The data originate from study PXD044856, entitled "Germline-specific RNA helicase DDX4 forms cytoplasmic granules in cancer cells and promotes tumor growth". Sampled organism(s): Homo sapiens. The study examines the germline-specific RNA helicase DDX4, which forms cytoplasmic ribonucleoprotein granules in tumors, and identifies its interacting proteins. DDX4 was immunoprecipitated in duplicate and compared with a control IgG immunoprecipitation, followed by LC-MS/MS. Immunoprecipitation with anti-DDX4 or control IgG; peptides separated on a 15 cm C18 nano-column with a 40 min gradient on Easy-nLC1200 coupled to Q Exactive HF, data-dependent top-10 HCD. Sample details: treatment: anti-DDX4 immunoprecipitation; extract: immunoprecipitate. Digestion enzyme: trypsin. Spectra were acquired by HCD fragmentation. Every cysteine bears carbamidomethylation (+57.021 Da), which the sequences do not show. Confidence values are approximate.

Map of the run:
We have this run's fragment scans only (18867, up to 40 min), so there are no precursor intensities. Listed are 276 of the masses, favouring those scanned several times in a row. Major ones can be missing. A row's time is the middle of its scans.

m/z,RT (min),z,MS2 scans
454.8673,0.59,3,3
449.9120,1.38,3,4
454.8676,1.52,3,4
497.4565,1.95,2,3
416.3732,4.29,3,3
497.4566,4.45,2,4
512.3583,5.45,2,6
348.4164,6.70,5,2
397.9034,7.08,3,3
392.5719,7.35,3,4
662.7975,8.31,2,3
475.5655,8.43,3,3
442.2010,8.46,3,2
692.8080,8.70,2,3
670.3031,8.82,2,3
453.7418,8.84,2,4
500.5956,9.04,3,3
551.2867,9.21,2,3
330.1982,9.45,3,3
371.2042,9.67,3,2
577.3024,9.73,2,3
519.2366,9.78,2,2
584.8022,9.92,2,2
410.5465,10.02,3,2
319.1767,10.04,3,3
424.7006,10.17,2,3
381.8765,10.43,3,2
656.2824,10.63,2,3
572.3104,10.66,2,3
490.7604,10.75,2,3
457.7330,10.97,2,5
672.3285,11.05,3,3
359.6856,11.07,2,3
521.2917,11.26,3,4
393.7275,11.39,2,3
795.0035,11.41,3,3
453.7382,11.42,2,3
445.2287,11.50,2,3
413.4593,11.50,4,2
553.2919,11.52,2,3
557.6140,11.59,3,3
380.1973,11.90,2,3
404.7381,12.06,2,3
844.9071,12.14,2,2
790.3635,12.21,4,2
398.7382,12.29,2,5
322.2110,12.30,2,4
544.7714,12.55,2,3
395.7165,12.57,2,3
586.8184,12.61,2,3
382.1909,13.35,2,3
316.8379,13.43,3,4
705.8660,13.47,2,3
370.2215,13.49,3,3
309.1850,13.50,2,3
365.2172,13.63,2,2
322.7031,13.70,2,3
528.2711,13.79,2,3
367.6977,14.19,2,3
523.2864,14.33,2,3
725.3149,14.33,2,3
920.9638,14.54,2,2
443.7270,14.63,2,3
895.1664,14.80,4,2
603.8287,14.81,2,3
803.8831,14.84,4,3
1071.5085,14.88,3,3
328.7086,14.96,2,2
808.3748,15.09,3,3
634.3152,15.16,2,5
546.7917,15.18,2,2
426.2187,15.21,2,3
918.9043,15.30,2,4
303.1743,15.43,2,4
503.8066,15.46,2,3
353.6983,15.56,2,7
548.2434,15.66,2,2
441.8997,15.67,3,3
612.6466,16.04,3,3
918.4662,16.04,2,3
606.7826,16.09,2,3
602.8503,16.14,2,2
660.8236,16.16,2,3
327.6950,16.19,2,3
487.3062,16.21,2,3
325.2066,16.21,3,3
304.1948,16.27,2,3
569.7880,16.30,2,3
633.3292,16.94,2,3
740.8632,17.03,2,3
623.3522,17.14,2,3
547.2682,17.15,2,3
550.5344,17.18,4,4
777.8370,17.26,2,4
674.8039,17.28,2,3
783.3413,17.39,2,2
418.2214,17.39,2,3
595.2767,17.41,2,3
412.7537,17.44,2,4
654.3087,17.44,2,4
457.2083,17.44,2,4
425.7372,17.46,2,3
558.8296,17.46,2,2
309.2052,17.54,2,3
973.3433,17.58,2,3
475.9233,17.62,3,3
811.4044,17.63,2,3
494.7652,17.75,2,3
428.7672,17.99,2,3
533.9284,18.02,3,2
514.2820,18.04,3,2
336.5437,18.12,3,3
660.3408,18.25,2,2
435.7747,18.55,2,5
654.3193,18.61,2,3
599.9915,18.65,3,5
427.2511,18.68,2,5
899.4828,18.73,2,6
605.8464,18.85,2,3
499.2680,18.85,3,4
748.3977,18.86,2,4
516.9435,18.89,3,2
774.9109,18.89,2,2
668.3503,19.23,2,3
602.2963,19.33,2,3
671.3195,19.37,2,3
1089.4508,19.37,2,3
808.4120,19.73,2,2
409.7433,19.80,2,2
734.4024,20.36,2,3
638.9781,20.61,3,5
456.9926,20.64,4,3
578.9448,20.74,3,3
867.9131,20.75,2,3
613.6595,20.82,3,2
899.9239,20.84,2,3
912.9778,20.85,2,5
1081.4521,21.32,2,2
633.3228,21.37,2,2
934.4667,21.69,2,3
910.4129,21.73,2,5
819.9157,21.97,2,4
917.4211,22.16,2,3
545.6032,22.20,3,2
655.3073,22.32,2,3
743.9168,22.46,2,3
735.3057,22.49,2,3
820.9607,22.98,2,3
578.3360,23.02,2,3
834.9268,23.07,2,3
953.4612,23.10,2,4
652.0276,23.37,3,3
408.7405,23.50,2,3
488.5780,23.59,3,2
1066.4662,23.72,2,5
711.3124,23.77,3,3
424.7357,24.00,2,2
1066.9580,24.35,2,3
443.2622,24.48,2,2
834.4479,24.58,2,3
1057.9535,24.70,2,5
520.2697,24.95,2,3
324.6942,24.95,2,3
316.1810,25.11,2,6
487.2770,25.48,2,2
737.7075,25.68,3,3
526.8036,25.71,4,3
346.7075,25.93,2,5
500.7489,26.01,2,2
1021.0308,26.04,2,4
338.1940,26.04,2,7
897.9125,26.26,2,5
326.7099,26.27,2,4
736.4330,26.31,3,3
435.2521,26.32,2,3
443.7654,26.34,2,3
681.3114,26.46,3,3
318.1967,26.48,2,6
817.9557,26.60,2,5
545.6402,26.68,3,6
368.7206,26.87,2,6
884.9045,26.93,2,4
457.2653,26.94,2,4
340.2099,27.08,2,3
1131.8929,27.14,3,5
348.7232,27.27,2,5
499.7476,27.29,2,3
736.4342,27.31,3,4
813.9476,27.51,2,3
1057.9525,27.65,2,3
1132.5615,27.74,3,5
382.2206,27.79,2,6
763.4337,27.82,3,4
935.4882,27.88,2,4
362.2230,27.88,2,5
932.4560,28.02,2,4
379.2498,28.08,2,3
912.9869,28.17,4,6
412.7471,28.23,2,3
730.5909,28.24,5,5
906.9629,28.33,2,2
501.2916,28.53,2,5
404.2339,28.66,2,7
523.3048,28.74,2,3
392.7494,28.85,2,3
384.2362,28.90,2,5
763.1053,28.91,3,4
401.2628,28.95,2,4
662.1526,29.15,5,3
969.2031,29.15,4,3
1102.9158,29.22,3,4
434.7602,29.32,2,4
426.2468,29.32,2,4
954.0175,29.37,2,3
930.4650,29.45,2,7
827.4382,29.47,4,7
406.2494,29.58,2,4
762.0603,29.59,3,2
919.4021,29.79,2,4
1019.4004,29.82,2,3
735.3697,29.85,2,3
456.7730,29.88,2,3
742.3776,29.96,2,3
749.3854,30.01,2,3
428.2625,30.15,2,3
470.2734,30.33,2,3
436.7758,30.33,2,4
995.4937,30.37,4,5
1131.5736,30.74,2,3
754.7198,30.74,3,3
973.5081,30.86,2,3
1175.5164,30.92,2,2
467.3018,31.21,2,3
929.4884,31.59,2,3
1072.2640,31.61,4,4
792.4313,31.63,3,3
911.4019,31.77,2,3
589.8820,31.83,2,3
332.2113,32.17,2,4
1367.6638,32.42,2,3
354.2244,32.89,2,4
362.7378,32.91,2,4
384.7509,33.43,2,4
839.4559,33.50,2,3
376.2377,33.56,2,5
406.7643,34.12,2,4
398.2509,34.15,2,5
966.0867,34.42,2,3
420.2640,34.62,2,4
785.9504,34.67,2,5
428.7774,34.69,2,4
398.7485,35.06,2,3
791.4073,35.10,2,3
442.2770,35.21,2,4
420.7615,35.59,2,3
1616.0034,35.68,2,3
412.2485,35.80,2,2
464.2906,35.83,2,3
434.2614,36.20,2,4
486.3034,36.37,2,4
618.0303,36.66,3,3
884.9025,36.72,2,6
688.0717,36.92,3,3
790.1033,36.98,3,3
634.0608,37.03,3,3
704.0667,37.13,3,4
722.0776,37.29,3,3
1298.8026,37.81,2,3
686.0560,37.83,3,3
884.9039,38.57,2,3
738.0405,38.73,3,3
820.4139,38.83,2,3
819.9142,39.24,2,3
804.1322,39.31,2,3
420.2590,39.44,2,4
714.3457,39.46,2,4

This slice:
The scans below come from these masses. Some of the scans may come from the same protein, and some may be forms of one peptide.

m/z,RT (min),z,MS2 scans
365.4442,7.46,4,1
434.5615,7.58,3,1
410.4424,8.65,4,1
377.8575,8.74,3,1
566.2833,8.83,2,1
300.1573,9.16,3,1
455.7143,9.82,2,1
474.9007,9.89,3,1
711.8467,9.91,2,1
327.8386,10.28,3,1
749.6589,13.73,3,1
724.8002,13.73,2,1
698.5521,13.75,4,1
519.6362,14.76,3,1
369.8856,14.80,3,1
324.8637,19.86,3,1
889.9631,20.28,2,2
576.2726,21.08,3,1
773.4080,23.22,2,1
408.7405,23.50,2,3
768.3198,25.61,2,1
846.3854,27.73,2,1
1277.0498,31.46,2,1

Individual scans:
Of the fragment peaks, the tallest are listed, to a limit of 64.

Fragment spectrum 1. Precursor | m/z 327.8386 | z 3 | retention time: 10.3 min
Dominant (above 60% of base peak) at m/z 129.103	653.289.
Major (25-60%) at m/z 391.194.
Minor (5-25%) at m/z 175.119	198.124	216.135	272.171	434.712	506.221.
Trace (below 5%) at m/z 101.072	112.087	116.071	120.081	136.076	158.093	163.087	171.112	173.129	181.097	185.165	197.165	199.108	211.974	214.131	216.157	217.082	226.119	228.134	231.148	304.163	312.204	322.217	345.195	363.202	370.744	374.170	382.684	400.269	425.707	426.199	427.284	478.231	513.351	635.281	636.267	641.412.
Top hit: LSKFDSER, very high
Source protein: AP-2 complex subunit mu (AP2M1, Q96CW1)
Annotated peaks: 112.09: R-NH3 immonium | 120.08: F immonium | 158.09: y1-NH3 | 173.13: a2 | 175.12: y1 | 198.12: int. SK-H2O | 216.14: int. SK | 217.08: int. SE | 304.16: y2 | 345.20: int. SKF-H2O | 363.20: int. SKF | 374.17: y3-NH3 | 382.68: y6-NH3++ | 391.19: y3 | 425.71: y7-H2O++ | 426.20: y7-NH3++ | 434.71: y7++ | 478.23: int. SKFD | 506.22: y4 | 635.28: y5-H2O | 636.27: y5-NH3 | 653.29: y5

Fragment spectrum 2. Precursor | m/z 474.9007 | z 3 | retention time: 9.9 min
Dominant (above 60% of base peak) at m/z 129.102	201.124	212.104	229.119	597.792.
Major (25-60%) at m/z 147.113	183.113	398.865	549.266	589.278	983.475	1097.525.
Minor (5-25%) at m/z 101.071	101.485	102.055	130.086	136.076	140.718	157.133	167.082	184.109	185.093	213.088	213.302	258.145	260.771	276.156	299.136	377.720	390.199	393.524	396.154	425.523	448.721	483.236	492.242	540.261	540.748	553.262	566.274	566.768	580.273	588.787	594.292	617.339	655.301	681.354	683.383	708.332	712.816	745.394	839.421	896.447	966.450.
Top hit: IDPNSGGTKYNEK, very high
Annotated peaks: 102.06: E immonium | 129.10: y1-H2O | 130.09: y1-NH3 | 136.08: Y immonium | 147.11: y1 | 184.11: int. PN-CO | 185.09: int. DP-CO | 201.12: a2 | 212.10: int. PN | 213.09: int. DP | 229.12: b2 | 258.15: y2-H2O | 276.16: y2 | 299.14: int. PNS | 390.20: y3 | 398.87: y11+++ | 448.72: y8++ | 483.24: y9-H2O++ | 492.24: y9++ | 540.26: y10-H2O++ | 540.75: y10-NH3++ | 549.27: y10++ | 553.26: y4 | 588.79: y11-H2O++ | 589.28: y11-NH3++ | 597.79: y11++ | 655.30: y12++ | 681.35: y5 | 839.42: y7 | 896.45: y8 | 966.45: y9-NH3 | 983.48: y9 | 1097.53: y10

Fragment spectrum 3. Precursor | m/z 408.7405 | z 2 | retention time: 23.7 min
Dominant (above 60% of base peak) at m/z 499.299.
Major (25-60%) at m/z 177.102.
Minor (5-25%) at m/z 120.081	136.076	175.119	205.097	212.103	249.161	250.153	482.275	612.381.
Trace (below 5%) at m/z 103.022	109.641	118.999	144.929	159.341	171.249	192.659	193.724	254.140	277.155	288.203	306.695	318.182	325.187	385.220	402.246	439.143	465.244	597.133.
Top hit: GFIPNIR, very high
Source protein: Fibrillin-1 (FBN1, P35555) (or a close relative)
Annotated peaks: 120.08: F immonium | 175.12: y1 | 177.10: a2 | 205.10: b2 | 212.10: int. PN | 250.15: y4++ | 288.20: y2 | 306.70: y5++ | 318.18: b3 | 325.19: int. IPN | 385.22: y3-NH3 | 402.25: y3 | 482.28: y4-NH3 | 499.30: y4 | 612.38: y5

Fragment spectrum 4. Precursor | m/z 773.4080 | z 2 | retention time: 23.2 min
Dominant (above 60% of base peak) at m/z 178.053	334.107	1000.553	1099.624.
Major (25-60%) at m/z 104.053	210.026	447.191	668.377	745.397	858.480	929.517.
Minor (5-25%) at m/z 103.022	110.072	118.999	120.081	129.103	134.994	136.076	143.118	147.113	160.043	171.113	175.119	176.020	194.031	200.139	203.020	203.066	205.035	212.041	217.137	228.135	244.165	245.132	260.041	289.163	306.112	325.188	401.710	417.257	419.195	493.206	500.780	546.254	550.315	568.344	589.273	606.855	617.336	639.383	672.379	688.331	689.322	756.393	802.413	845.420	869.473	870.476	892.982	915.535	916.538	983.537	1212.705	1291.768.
Top hit: SDMIVAAIQAEKNR, very high
Source protein: Histone H1.0 (H1-0, P07305)
Annotated peaks: 104.05: M immonium | 143.12: int. VA-CO | 171.11: int. VA | 175.12: y1 | 203.07: b2 | 217.14: int. MI-CO | 245.13: int. MI | 289.16: y2 | 306.11: a3 | 334.11: b3 | 417.26: y3 | 419.20: a4 | 447.19: b4 | 500.78: y9++ | 546.25: b5 | 550.32: y10++ | 606.86: y11++ | 617.34: y5 | 672.38: y12++ | 688.33: b7 | 745.40: y6 | 858.48: y7 | 929.52: y8 | 1000.55: y9 | 1099.62: y10 | 1212.71: y11

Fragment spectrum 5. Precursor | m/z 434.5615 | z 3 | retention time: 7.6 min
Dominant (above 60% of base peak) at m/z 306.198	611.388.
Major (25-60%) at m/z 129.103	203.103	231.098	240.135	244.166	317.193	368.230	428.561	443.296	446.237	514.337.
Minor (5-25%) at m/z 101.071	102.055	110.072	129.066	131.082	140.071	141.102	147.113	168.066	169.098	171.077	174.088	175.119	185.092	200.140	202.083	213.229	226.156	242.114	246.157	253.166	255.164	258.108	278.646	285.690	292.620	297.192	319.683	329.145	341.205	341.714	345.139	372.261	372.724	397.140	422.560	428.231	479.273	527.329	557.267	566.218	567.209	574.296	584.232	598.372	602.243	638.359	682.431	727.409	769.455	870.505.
Top hit: TENSTSAPAAKPK, very high
Source protein: Histone H1.0 (H1-0, P07305)
Annotated peaks: 102.06: E immonium | 129.10: y1-H2O | 141.10: int. AP-CO | 147.11: y1 | 169.10: int. AP | 174.09: int. NS-CO | 200.14: int. AK | 202.08: int. NS | 203.10: a2 | 226.16: y2-H2O | 231.10: b2 | 240.14: int. APA | 244.17: y2 | 297.19: int. AKP | 306.20: y6++ | 341.71: y7++ | 345.14: b3 | 368.23: int. PAAK | 372.26: y3 | 428.56: p-H2O+++ | 443.30: y4 | 479.27: y10++ | 514.34: y5 | 602.24: b6-H2O | 611.39: y6 | 682.43: y7 | 769.46: y8 | 870.51: y9

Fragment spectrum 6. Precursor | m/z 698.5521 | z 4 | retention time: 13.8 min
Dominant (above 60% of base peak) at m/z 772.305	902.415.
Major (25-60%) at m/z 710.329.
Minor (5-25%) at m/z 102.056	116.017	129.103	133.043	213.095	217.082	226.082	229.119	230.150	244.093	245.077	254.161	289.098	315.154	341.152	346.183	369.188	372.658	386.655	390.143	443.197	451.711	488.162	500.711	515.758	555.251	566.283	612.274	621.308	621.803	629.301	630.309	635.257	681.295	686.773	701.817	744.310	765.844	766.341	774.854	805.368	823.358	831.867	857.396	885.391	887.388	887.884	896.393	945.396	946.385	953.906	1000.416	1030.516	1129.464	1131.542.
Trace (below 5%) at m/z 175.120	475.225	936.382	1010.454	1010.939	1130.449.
Top hit: not identified

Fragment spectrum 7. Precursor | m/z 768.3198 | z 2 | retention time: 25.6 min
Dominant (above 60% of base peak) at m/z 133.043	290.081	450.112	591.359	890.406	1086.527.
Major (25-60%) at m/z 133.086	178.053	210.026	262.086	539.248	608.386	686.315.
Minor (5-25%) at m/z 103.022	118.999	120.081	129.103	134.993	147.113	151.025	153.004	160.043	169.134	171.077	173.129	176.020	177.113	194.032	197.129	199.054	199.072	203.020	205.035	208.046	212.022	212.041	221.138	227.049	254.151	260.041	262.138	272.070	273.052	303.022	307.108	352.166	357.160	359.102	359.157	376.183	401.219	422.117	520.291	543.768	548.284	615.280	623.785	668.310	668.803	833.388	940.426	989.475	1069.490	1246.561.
Top hit: CECPVGFFYNDK, very high
Source protein: Fibrillin-1 (FBN1, P35555)
Annotated peaks: 120.08: F immonium | 129.10: y1-H2O | 133.04: a1 | 147.11: y1 | 169.13: int. PV-CO | 197.13: int. PV | 254.15: int. PVG | 262.09: a2 | 262.14: y2 | 272.07: b2-H2O | 290.08: b2 | 352.17: int. GFF | 357.16: int. CPV | 359.16: y3-NH3 | 376.18: y3 | 401.22: int. PVGF | 422.12: a3 | 450.11: b3 | 539.25: y4 | 543.77: y9++ | 548.28: int. PVGFF | 623.79: y10++ | 668.31: y5-H2O | 686.32: y5 | 833.39: y6 | 890.41: y7 | 989.48: y8 | 1086.53: y9 | 1246.56: y10

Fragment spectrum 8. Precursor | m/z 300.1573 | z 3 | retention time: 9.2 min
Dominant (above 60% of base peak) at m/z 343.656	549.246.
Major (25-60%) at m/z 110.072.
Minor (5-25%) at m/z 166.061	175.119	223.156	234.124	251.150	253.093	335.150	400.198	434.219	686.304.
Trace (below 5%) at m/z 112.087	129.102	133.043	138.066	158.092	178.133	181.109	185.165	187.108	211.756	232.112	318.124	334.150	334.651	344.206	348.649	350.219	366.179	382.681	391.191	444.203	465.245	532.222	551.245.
Top hit: VIHDVCR, very high
Source protein: Fibrillin-1 (FBN1, P35555)
Annotated peaks: 110.07: H immonium | 112.09: R-NH3 immonium | 133.04: C(cam) immonium | 158.09: y1-NH3 | 175.12: y1 | 185.17: a2 | 223.16: int. IH-CO | 251.15: int. IH | 253.09: int. HD | 318.12: y2-NH3 | 334.65: y5-H2O++ | 335.15: y2 | 343.66: y5++ | 350.22: b3 | 366.18: int. IHD | 391.19: y6-H2O++ | 400.20: y6++ | 434.22: y3 | 465.25: b4 | 532.22: y4-NH3 | 549.25: y4 | 686.30: y5

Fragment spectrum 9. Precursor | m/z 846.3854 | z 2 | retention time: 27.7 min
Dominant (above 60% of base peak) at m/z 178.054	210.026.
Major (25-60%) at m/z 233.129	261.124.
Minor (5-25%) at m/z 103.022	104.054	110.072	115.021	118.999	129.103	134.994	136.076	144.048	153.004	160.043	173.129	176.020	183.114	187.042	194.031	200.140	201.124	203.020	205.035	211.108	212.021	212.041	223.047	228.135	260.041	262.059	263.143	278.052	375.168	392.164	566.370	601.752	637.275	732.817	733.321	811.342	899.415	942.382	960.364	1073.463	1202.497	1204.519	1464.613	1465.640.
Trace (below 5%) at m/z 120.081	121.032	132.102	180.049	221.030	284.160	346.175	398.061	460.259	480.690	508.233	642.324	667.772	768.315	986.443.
Top hit: INPYMSSPCHIEMI, very high
Source protein: Large ribosomal subunit protein uL22 (RPL17, P18621)
Annotated peaks: 104.05: M immonium | 110.07: H immonium | 132.10: y1 | 136.08: Y immonium | 200.14: a2 | 211.11: b2-NH3 | 228.14: b2 | 263.14: y2 | 642.32: y5 | 732.82: y12++ | 733.32: y12++ 13C | 899.42: y7 | 986.44: y8 | 1073.46: y9 | 1204.52: y10 | 1464.61: y12

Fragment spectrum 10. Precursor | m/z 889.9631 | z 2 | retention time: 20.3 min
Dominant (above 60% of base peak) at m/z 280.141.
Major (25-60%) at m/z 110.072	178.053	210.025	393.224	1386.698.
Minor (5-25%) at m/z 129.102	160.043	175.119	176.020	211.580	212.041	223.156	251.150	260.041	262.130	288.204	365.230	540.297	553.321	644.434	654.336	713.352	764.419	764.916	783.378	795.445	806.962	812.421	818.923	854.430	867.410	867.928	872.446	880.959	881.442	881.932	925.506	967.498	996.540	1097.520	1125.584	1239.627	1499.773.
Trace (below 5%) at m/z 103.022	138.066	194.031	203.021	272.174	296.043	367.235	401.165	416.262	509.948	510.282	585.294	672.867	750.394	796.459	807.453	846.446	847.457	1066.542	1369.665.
Top hit: AAHIFNEALVCHQIR, very high
Source protein: Unconventional myosin-Ib (MYO1B, O43795)
Annotated peaks: 110.07: H immonium | 175.12: y1 | 223.16: int. HI-CO | 251.15: int. HI | 262.13: b3-H2O | 280.14: b3 | 288.20: y2 | 365.23: a4 | 393.22: b4 | 416.26: y3 | 540.30: b5 | 553.32: y4 | 654.34: b6 | 713.35: y5 | 750.39: y12++ | 783.38: b7 | 812.42: y6 | 818.92: y13++ | 880.96: p-H2O++ | 881.44: p-NH3++ | 925.51: y7 | 967.50: b9 | 996.54: y8 | 1125.58: y9 | 1239.63: y10 | 1369.67: y11-NH3 | 1386.70: y11 | 1499.77: y12

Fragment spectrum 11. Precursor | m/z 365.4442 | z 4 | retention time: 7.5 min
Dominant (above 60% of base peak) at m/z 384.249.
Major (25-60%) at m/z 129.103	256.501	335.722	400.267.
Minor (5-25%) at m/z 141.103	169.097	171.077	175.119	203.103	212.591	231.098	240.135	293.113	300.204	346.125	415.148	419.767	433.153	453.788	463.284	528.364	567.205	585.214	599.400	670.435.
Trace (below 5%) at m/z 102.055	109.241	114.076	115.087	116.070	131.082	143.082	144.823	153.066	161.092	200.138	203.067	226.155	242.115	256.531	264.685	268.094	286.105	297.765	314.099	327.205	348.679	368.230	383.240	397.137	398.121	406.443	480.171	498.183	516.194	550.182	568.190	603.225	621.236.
Top hit: TEN[Deamidated]STSAPAAKPKR, very high
Source protein: Histone H1.0 (H1-0, P07305)
Annotated peaks: 102.06: E immonium | 115.09: int. AA-CO | 141.10: int. AP-CO | 143.08: int. AA | 169.10: int. AP | 175.12: y1 | 200.14: int. AK | 203.07: int. N[Deamidated]S | 203.10: a2 | 226.16: int. KP | 231.10: b2 | 240.14: int. APA | 256.50: y7+++ | 264.69: y4++ | 300.20: y5++ | 327.21: y6-NH3++ | 335.72: y6++ | 346.13: b3 | 368.23: int. PAAK | 383.24: y3-NH3 | 384.25: y7++ | 400.27: y3 | 415.15: b4-H2O | 419.77: y8++ | 433.15: b4 | 463.28: y9++ | 516.19: b5-H2O | 528.36: y4 | 599.40: y5 | 603.23: b6-H2O | 621.24: b6 | 670.44: y6

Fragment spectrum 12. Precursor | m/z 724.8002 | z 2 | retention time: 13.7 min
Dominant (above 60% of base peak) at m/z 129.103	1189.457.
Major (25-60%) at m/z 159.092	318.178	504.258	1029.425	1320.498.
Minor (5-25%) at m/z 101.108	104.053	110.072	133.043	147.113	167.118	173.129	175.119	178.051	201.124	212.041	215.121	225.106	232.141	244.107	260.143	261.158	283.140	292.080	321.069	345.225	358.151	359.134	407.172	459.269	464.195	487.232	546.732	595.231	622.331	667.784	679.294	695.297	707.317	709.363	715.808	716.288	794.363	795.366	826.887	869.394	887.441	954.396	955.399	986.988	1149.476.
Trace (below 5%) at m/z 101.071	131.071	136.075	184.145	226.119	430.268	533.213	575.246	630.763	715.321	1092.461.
Top hit: KMCCCSYNIGR, very high
Source protein: Fibrillin-1 (FBN1, P35555)
Annotated peaks: 101.11: a1 | 104.05: M immonium | 133.04: C(cam) immonium | 136.08: Y immonium | 175.12: y1 | 232.14: y2 | 260.14: b2 | 345.23: y3 | 459.27: y4 | 595.23: y9++ | 622.33: y5 | 709.36: y6 | 716.29: p-NH3++ | 869.39: y7 | 1029.43: y8 | 1189.46: y9 | 1320.50: y10

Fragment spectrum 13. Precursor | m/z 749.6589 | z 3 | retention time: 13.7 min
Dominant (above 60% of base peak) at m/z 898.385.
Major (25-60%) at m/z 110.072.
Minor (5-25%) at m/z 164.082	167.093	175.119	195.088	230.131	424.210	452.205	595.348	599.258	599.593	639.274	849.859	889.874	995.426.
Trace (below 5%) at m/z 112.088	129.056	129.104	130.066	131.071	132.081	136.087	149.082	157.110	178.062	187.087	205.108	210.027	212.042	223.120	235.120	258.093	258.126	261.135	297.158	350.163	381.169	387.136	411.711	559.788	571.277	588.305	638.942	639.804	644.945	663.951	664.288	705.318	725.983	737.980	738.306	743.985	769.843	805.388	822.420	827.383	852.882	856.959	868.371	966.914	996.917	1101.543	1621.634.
Top hit: AWGHPCEMCPAQPHPCRR, very high
Source protein: Fibrillin-1 (FBN1, P35555)
Annotated peaks: 110.07: H immonium | 112.09: R-NH3 immonium | 157.11: y1-H2O | 167.09: int. GH-CO | 175.12: y1 | 195.09: int. GH | 230.13: a2 | 235.12: int. HP | 258.09: int. PC | 258.13: b2 | 297.16: int. PAQ | 381.17: int. WGH | 387.14: int. PCE | 411.71: y6++ | 424.21: a4 | 452.21: b4 | 559.79: y9++ | 571.28: y4-NH3 | 588.31: y4 | 639.80: y10++ | 644.95: y15+++ | 663.95: y16+++ | 664.29: y16+++ 13C | 705.32: y11++ | 725.98: y17+++ | 743.99: p-NH3+++ | 769.84: y12++ | 805.39: y6-NH3 | 822.42: y6 | 849.86: y13++ | 889.87: y14-NH3++ | 898.39: y14++ | 966.91: y15++ | 995.43: y16++ | 1101.54: y9-NH3

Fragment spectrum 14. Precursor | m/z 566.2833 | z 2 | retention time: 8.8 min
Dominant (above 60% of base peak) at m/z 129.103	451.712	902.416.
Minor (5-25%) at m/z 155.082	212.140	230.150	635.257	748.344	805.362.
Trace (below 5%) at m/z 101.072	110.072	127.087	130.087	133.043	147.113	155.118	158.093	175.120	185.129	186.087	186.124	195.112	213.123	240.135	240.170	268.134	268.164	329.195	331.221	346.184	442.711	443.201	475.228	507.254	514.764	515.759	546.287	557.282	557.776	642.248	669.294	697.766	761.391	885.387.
Top hit: TKPGICENGR, very high
Source protein: Fibrillin-1 (FBN1, P35555) (or a close relative)
Annotated peaks: 127.09: int. PG-CO | 133.04: C(cam) immonium | 155.08: int. PG | 158.09: y1-NH3 | 175.12: y1 | 212.14: b2-H2O | 213.12: b2-NH3 | 230.15: b2 | 268.16: int. PGI | 346.18: y3 | 442.71: y8-H2O++ | 443.20: y8-NH3++ | 451.71: y8++ | 475.23: y4 | 515.76: y9++ | 557.28: p-H2O++ | 635.26: y5 | 748.34: y6 | 805.36: y7 | 885.39: y8-NH3 | 902.42: y8

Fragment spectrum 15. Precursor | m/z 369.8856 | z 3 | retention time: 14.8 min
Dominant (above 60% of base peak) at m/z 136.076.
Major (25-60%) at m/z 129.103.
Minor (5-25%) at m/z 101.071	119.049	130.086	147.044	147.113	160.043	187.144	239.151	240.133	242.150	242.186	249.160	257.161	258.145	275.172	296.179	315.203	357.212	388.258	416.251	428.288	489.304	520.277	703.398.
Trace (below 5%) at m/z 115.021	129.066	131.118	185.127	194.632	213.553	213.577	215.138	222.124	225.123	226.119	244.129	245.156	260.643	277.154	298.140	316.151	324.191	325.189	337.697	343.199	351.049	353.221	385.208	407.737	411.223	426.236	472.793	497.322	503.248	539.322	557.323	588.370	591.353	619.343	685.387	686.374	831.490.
Top hit: YLKDVTLQK, very high
Source protein: Large ribosomal subunit protein uL22 (RPL17, P18621)
Annotated peaks: 101.07: Q immonium | 129.10: y1-H2O | 130.09: y1-NH3 | 136.08: Y immonium | 147.11: y1 | 187.14: int. TL-CO | 194.63: y3++ | 215.14: int. TL | 242.15: int. LQ | 242.19: int. LK | 244.13: int. KD | 245.16: y4++ | 249.16: a2 | 257.16: y2-H2O | 258.15: y2-NH3 | 260.64: b4++ | 275.17: y2 | 277.15: b2 | 298.14: int. DVT-H2O | 316.15: int. DVT | 343.20: y6-H2O++ | 357.21: int. LKD | 388.26: y3 | 407.74: y7-NH3++ | 416.25: y7++ | 472.79: y8++ | 489.30: y4 | 503.25: b4-NH3 | 520.28: b4 | 588.37: y5 | 591.35: a5 | 619.34: b5 | 685.39: y6-H2O | 686.37: y6-NH3 | 703.40: y6 | 831.49: y7

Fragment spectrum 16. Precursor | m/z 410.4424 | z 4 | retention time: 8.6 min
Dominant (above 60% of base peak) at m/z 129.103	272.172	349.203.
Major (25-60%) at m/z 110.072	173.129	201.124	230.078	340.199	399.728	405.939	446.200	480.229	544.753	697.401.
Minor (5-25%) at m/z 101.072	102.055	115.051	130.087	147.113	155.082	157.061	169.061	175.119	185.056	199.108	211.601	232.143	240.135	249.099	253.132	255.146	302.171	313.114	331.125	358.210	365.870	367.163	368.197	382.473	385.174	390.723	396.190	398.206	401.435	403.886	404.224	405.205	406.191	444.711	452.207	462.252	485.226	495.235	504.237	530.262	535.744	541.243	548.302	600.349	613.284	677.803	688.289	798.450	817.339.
Top hit: QGVEHEASRDEEPR, very high
Source protein: Ly6/PLAUR domain-containing protein 3 (LYPD3, O95274)
Annotated peaks: 101.07: a1 | 102.06: E immonium | 110.07: H immonium | 169.06: b2-NH3 | 175.12: y1 | 255.15: y2-NH3 | 272.17: y2 | 367.16: b7-H2O++ | 396.19: b4-H2O | 405.94: p-H2O++++ | 406.19: p-NH3++++ | 444.71: y7++ | 452.21: y11+++ | 480.23: y8++ | 485.23: y12+++ | 504.24: y13+++ | 530.26: y4 | 535.74: y9-H2O++ | 544.75: y9++ | 613.28: y10++ | 677.80: y11++

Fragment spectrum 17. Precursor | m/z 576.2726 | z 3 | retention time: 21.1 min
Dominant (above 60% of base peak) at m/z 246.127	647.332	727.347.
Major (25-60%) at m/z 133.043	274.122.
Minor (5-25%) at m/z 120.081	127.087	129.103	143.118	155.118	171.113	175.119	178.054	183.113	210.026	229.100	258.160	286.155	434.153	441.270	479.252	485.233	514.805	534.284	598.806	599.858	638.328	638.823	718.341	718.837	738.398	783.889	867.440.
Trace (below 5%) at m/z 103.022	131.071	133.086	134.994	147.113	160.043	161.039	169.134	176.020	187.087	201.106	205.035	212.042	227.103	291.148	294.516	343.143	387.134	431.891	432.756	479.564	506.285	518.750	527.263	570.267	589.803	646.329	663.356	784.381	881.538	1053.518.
Top hit: CLCPEGFSLSSSGR[Methyl]R, moderate
Source protein: Fibrillin-1 (FBN1, P35555), if the peptide is right
Annotated peaks: 120.08: F immonium | 133.04: a1 | 175.12: y1 | 227.10: int. PE | 246.13: a2 | 274.12: b2 | 387.13: int. CPE | 431.89: y12+++ | 434.15: b3 | 485.23: y13+++ | 534.28: y10++ | 570.27: p-H2O+++ | 589.80: y11-H2O++ | 598.81: y11++ | 638.33: y12-H2O++ | 638.82: y12-NH3++ | 646.33: y6-NH3 | 647.33: y12++ | 663.36: y6 | 718.34: y13-H2O++ | 718.84: y13-NH3++ | 727.35: y13++ | 783.89: y14++

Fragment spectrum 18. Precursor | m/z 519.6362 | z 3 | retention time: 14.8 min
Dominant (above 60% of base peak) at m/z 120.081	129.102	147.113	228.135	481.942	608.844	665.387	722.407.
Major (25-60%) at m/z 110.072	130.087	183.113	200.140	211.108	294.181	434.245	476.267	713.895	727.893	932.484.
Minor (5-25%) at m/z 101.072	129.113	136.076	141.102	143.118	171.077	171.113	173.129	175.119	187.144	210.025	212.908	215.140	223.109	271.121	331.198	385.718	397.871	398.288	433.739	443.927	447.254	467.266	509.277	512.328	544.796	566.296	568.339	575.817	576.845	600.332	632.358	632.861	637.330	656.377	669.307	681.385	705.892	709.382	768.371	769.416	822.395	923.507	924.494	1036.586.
Top hit: INLKRPPTAGSQFK, very high
Source protein: Unconventional myosin-Ib (MYO1B, O43795)
Annotated peaks: 101.07: Q immonium | 120.08: F immonium | 129.10: y1-H2O | 129.11: R immonium | 130.09: y1-NH3 | 147.11: y1 | 200.14: a2 | 211.11: b2-NH3 | 228.14: b2 | 294.18: y2 | 398.29: int. LKR | 443.93: y12+++ | 481.94: y13+++ | 509.28: y4 | 512.33: int. NLKR | 544.80: y10++ | 566.30: y5 | 568.34: b11++ | 600.33: y11-NH3++ | 608.84: y11++ | 632.36: b12++ | 632.86: b12++ 13C | 637.33: y6 | 656.38: y12-H2O++ | 665.39: y12++ | 705.89: b13++ | 713.90: y13-NH3++ | 722.41: y13++ | 932.48: y9

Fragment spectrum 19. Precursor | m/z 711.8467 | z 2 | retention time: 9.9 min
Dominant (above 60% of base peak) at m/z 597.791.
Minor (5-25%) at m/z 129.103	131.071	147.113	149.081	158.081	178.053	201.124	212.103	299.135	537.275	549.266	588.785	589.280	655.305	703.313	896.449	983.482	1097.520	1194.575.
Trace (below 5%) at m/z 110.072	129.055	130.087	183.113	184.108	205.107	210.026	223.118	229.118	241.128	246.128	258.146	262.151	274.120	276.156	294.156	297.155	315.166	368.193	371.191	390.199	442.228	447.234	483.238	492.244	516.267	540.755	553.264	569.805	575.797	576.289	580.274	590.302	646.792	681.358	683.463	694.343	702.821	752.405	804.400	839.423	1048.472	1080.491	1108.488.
Same neutral mass as scan 2, in a different charge state and at about the same time. The peaks in common include that scan's y7, y8, y9, y9++, y10, y10++, y11++ and y12++.
Top hit: IDPNSGGTKYNEK, very high
Annotated peaks: 129.10: y1-H2O | 130.09: y1-NH3 | 147.11: y1 | 184.11: int. PN-CO | 201.12: a2 | 212.10: int. PN | 229.12: b2 | 258.15: y2-H2O | 276.16: y2 | 299.14: int. PNS | 390.20: y3 | 483.24: y9-H2O++ | 492.24: y9++ | 540.76: y10-NH3++ | 549.27: y10++ | 553.26: y4 | 588.79: y11-H2O++ | 589.28: y11-NH3++ | 597.79: y11++ | 646.79: y12-NH3++ | 655.31: y12++ | 681.36: y5 | 839.42: y7 | 896.45: y8 | 983.48: y9 | 1080.49: y10-NH3 | 1097.52: y10 | 1194.58: y11

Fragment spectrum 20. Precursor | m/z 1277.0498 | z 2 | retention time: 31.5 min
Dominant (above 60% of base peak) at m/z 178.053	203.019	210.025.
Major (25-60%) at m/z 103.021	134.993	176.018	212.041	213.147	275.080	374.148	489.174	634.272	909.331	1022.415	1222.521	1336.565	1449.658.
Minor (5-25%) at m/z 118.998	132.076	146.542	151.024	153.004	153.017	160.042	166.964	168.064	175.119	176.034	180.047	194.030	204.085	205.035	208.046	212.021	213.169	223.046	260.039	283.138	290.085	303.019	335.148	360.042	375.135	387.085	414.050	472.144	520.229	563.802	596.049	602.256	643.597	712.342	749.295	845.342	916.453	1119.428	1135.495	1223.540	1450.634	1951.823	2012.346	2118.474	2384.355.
Top hit: NCVDINECVLNSLLCDNGQCR, very high
Source protein: Fibrillin-1 (FBN1, P35555)
Annotated peaks: 175.12: y1 | 275.08: b2 | 335.15: y2 | 374.15: b3 | 472.14: b4-NH3 | 489.17: b4 | 520.23: y4 | 602.26: b5 | 634.27: y5 | 749.30: y6 | 845.34: b7 | 909.33: y7 | 1022.42: y8 | 1135.50: y9 | 1222.52: y10 | 1336.57: y11 | 1449.66: y12 | 1951.82: y16

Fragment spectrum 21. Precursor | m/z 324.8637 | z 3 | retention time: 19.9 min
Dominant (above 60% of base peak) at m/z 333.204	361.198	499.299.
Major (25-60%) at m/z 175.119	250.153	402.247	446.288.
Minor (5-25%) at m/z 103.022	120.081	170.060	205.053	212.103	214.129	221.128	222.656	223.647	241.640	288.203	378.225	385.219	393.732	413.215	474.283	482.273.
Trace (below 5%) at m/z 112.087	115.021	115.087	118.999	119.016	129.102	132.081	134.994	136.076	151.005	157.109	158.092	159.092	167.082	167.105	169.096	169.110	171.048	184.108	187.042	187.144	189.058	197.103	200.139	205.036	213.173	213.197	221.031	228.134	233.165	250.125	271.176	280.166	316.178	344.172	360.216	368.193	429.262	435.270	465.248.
Against scan 3, this peptide measures about 156.10 Da heavier. Shared peaks include scan 3's y1, y2, y3, y4 and y4++. Shifted by that mass: that scan's b2 to 361.20 (b3 here), b3 to 474.28 (b4 here).
Top hit: RGFIPNIR, very high
Source protein: Fibrillin-1 (FBN1, P35555) (or a close relative)
Annotated peaks: 112.09: R-NH3 immonium | 120.08: F immonium | 157.11: y1-H2O | 158.09: y1-NH3 | 175.12: y1 | 184.11: int. PN-CO | 197.10: b2-NH3 | 200.14: int. NI-CO | 212.10: int. PN | 214.13: b2 | 228.13: int. NI | 241.64: y4-NH3++ | 250.15: y4++ | 271.18: y2-NH3 | 288.20: y2 | 333.20: a3 | 344.17: b3-NH3 | 361.20: b3 | 385.22: y3-NH3 | 402.25: y3 | 446.29: a4 | 474.28: b4 | 482.27: y4-NH3 | 499.30: y4

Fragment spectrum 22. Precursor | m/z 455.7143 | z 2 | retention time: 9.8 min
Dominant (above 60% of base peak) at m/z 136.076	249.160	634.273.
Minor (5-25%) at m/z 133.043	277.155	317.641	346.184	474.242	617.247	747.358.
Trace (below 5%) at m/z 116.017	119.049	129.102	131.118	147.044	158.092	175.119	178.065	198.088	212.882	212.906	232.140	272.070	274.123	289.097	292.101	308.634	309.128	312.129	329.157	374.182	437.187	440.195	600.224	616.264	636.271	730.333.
Top hit: YLCQNGR, very high
Source protein: Fibrillin-1 (FBN1, P35555)
Annotated peaks: 133.04: C(cam) immonium | 136.08: Y immonium | 158.09: y1-NH3 | 175.12: y1 | 232.14: y2 | 249.16: a2 | 274.12: int. LC | 277.16: b2 | 289.10: int. CQ | 309.13: y5-NH3++ | 317.64: y5++ | 329.16: y3-NH3 | 346.18: y3 | 374.18: y6++ | 437.19: b3 | 474.24: y4 | 617.25: y5-NH3 | 634.27: y5 | 730.33: y6-NH3 | 747.36: y6

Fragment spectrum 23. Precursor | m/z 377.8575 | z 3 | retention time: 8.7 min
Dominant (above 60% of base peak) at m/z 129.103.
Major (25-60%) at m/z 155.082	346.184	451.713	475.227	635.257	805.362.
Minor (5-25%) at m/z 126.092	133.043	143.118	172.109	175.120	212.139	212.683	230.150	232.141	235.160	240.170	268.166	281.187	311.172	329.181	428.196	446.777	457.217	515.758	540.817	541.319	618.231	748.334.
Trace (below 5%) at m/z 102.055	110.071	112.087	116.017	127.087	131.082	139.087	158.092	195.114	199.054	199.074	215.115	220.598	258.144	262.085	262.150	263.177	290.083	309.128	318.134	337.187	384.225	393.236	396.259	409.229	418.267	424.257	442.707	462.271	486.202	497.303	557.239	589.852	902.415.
The same neutral mass as scan 14, at another charge and at about the same time. Shared peaks include that scan's y3, y4, y5, y6, y7, y8, y8++ and y9++.
Top hit: TKPGICENGR, very high
Source protein: Fibrillin-1 (FBN1, P35555) (or a close relative)
Annotated peaks: 102.06: E immonium | 112.09: R-NH3 immonium | 127.09: int. PG-CO | 133.04: C(cam) immonium | 155.08: int. PG | 158.09: y1-NH3 | 175.12: y1 | 212.14: b2-H2O | 215.12: y2-NH3 | 230.15: b2 | 232.14: y2 | 262.09: int. CE-CO | 268.17: int. PGI | 290.08: int. CE | 309.13: y5-H2O++ | 318.13: y5++ | 346.18: y3 | 384.23: b4 | 396.26: int. KPGI | 428.20: int. PGIC | 442.71: y8-H2O++ | 451.71: y8++ | 457.22: y4-H2O | 475.23: y4 | 497.30: b5 | 515.76: y9++ | 557.24: int. PGICE | 618.23: y5-NH3 | 635.26: y5 | 748.33: y6 | 805.36: y7 | 902.42: y8

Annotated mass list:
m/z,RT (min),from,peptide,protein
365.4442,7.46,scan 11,TEN[Deamidated]STSAPAAKPKR,H1-0
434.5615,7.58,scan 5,TENSTSAPAAKPK,H1-0
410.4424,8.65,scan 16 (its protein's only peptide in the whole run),QGVEHEASRDEEPR,LYPD3 (rests on one peptide)
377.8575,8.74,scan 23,TKPGICENGR,FBN1 (or a close relative)
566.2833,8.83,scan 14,TKPGICENGR,FBN1 (or a close relative)
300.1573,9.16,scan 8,VIHDVCR,FBN1
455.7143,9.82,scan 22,YLCQNGR,FBN1
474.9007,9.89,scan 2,IDPNSGGTKYNEK,-
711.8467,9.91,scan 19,IDPNSGGTKYNEK,-
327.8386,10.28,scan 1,LSKFDSER,AP2M1
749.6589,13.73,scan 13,AWGHPCEMCPAQPHPCRR,FBN1
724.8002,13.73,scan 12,KMCCCSYNIGR,FBN1
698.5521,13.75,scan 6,unlabelled,-
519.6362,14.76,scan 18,INLKRPPTAGSQFK,MYO1B
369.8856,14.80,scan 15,YLKDVTLQK,RPL17
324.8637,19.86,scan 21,RGFIPNIR,FBN1 (or a close relative)
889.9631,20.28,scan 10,AAHIFNEALVCHQIR,MYO1B
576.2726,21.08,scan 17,CLCPEGFSLSSSGR[Methyl]R (uncertain),"FBN1, if the peptide is right"
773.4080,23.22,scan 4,SDMIVAAIQAEKNR,H1-0
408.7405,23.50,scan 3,GFIPNIR,FBN1 (or a close relative)
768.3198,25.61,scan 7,CECPVGFFYNDK,FBN1
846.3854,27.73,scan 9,INPYMSSPCHIEMI,RPL17
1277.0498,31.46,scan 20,NCVDINECVLNSLLCDNGQCR,FBN1

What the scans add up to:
- Scans 3, 7, 8, 12, 13, 14, 20, 21, 22 and 23: 9 peptides of Fibrillin-1 (FBN1, P35555). These scans cover residues 216-240, 458-464, 762-782, 1717-1727, 1791-1802, 2297-2306 and 2408-2414 of its 2871 residues. 3 of the peptides could also come from a close relative. Scan 17 may belong here too.
- Scans 4, 5 and 11: 3 peptides of Histone H1.0 (H1-0, P07305). These scans cover residues 2-15 and 29-42 of its 194 residues.
- Scans 9 and 15: 2 peptides of Large ribosomal subunit protein uL22 (RPL17, P18621). These scans cover residues 47-55 and 136-149 of its 184 residues.
- Scans 10 and 18: 2 peptides of Unconventional myosin-Ib (MYO1B, O43795). These scans cover residues 562-575 and 603-617 of its 1136 residues.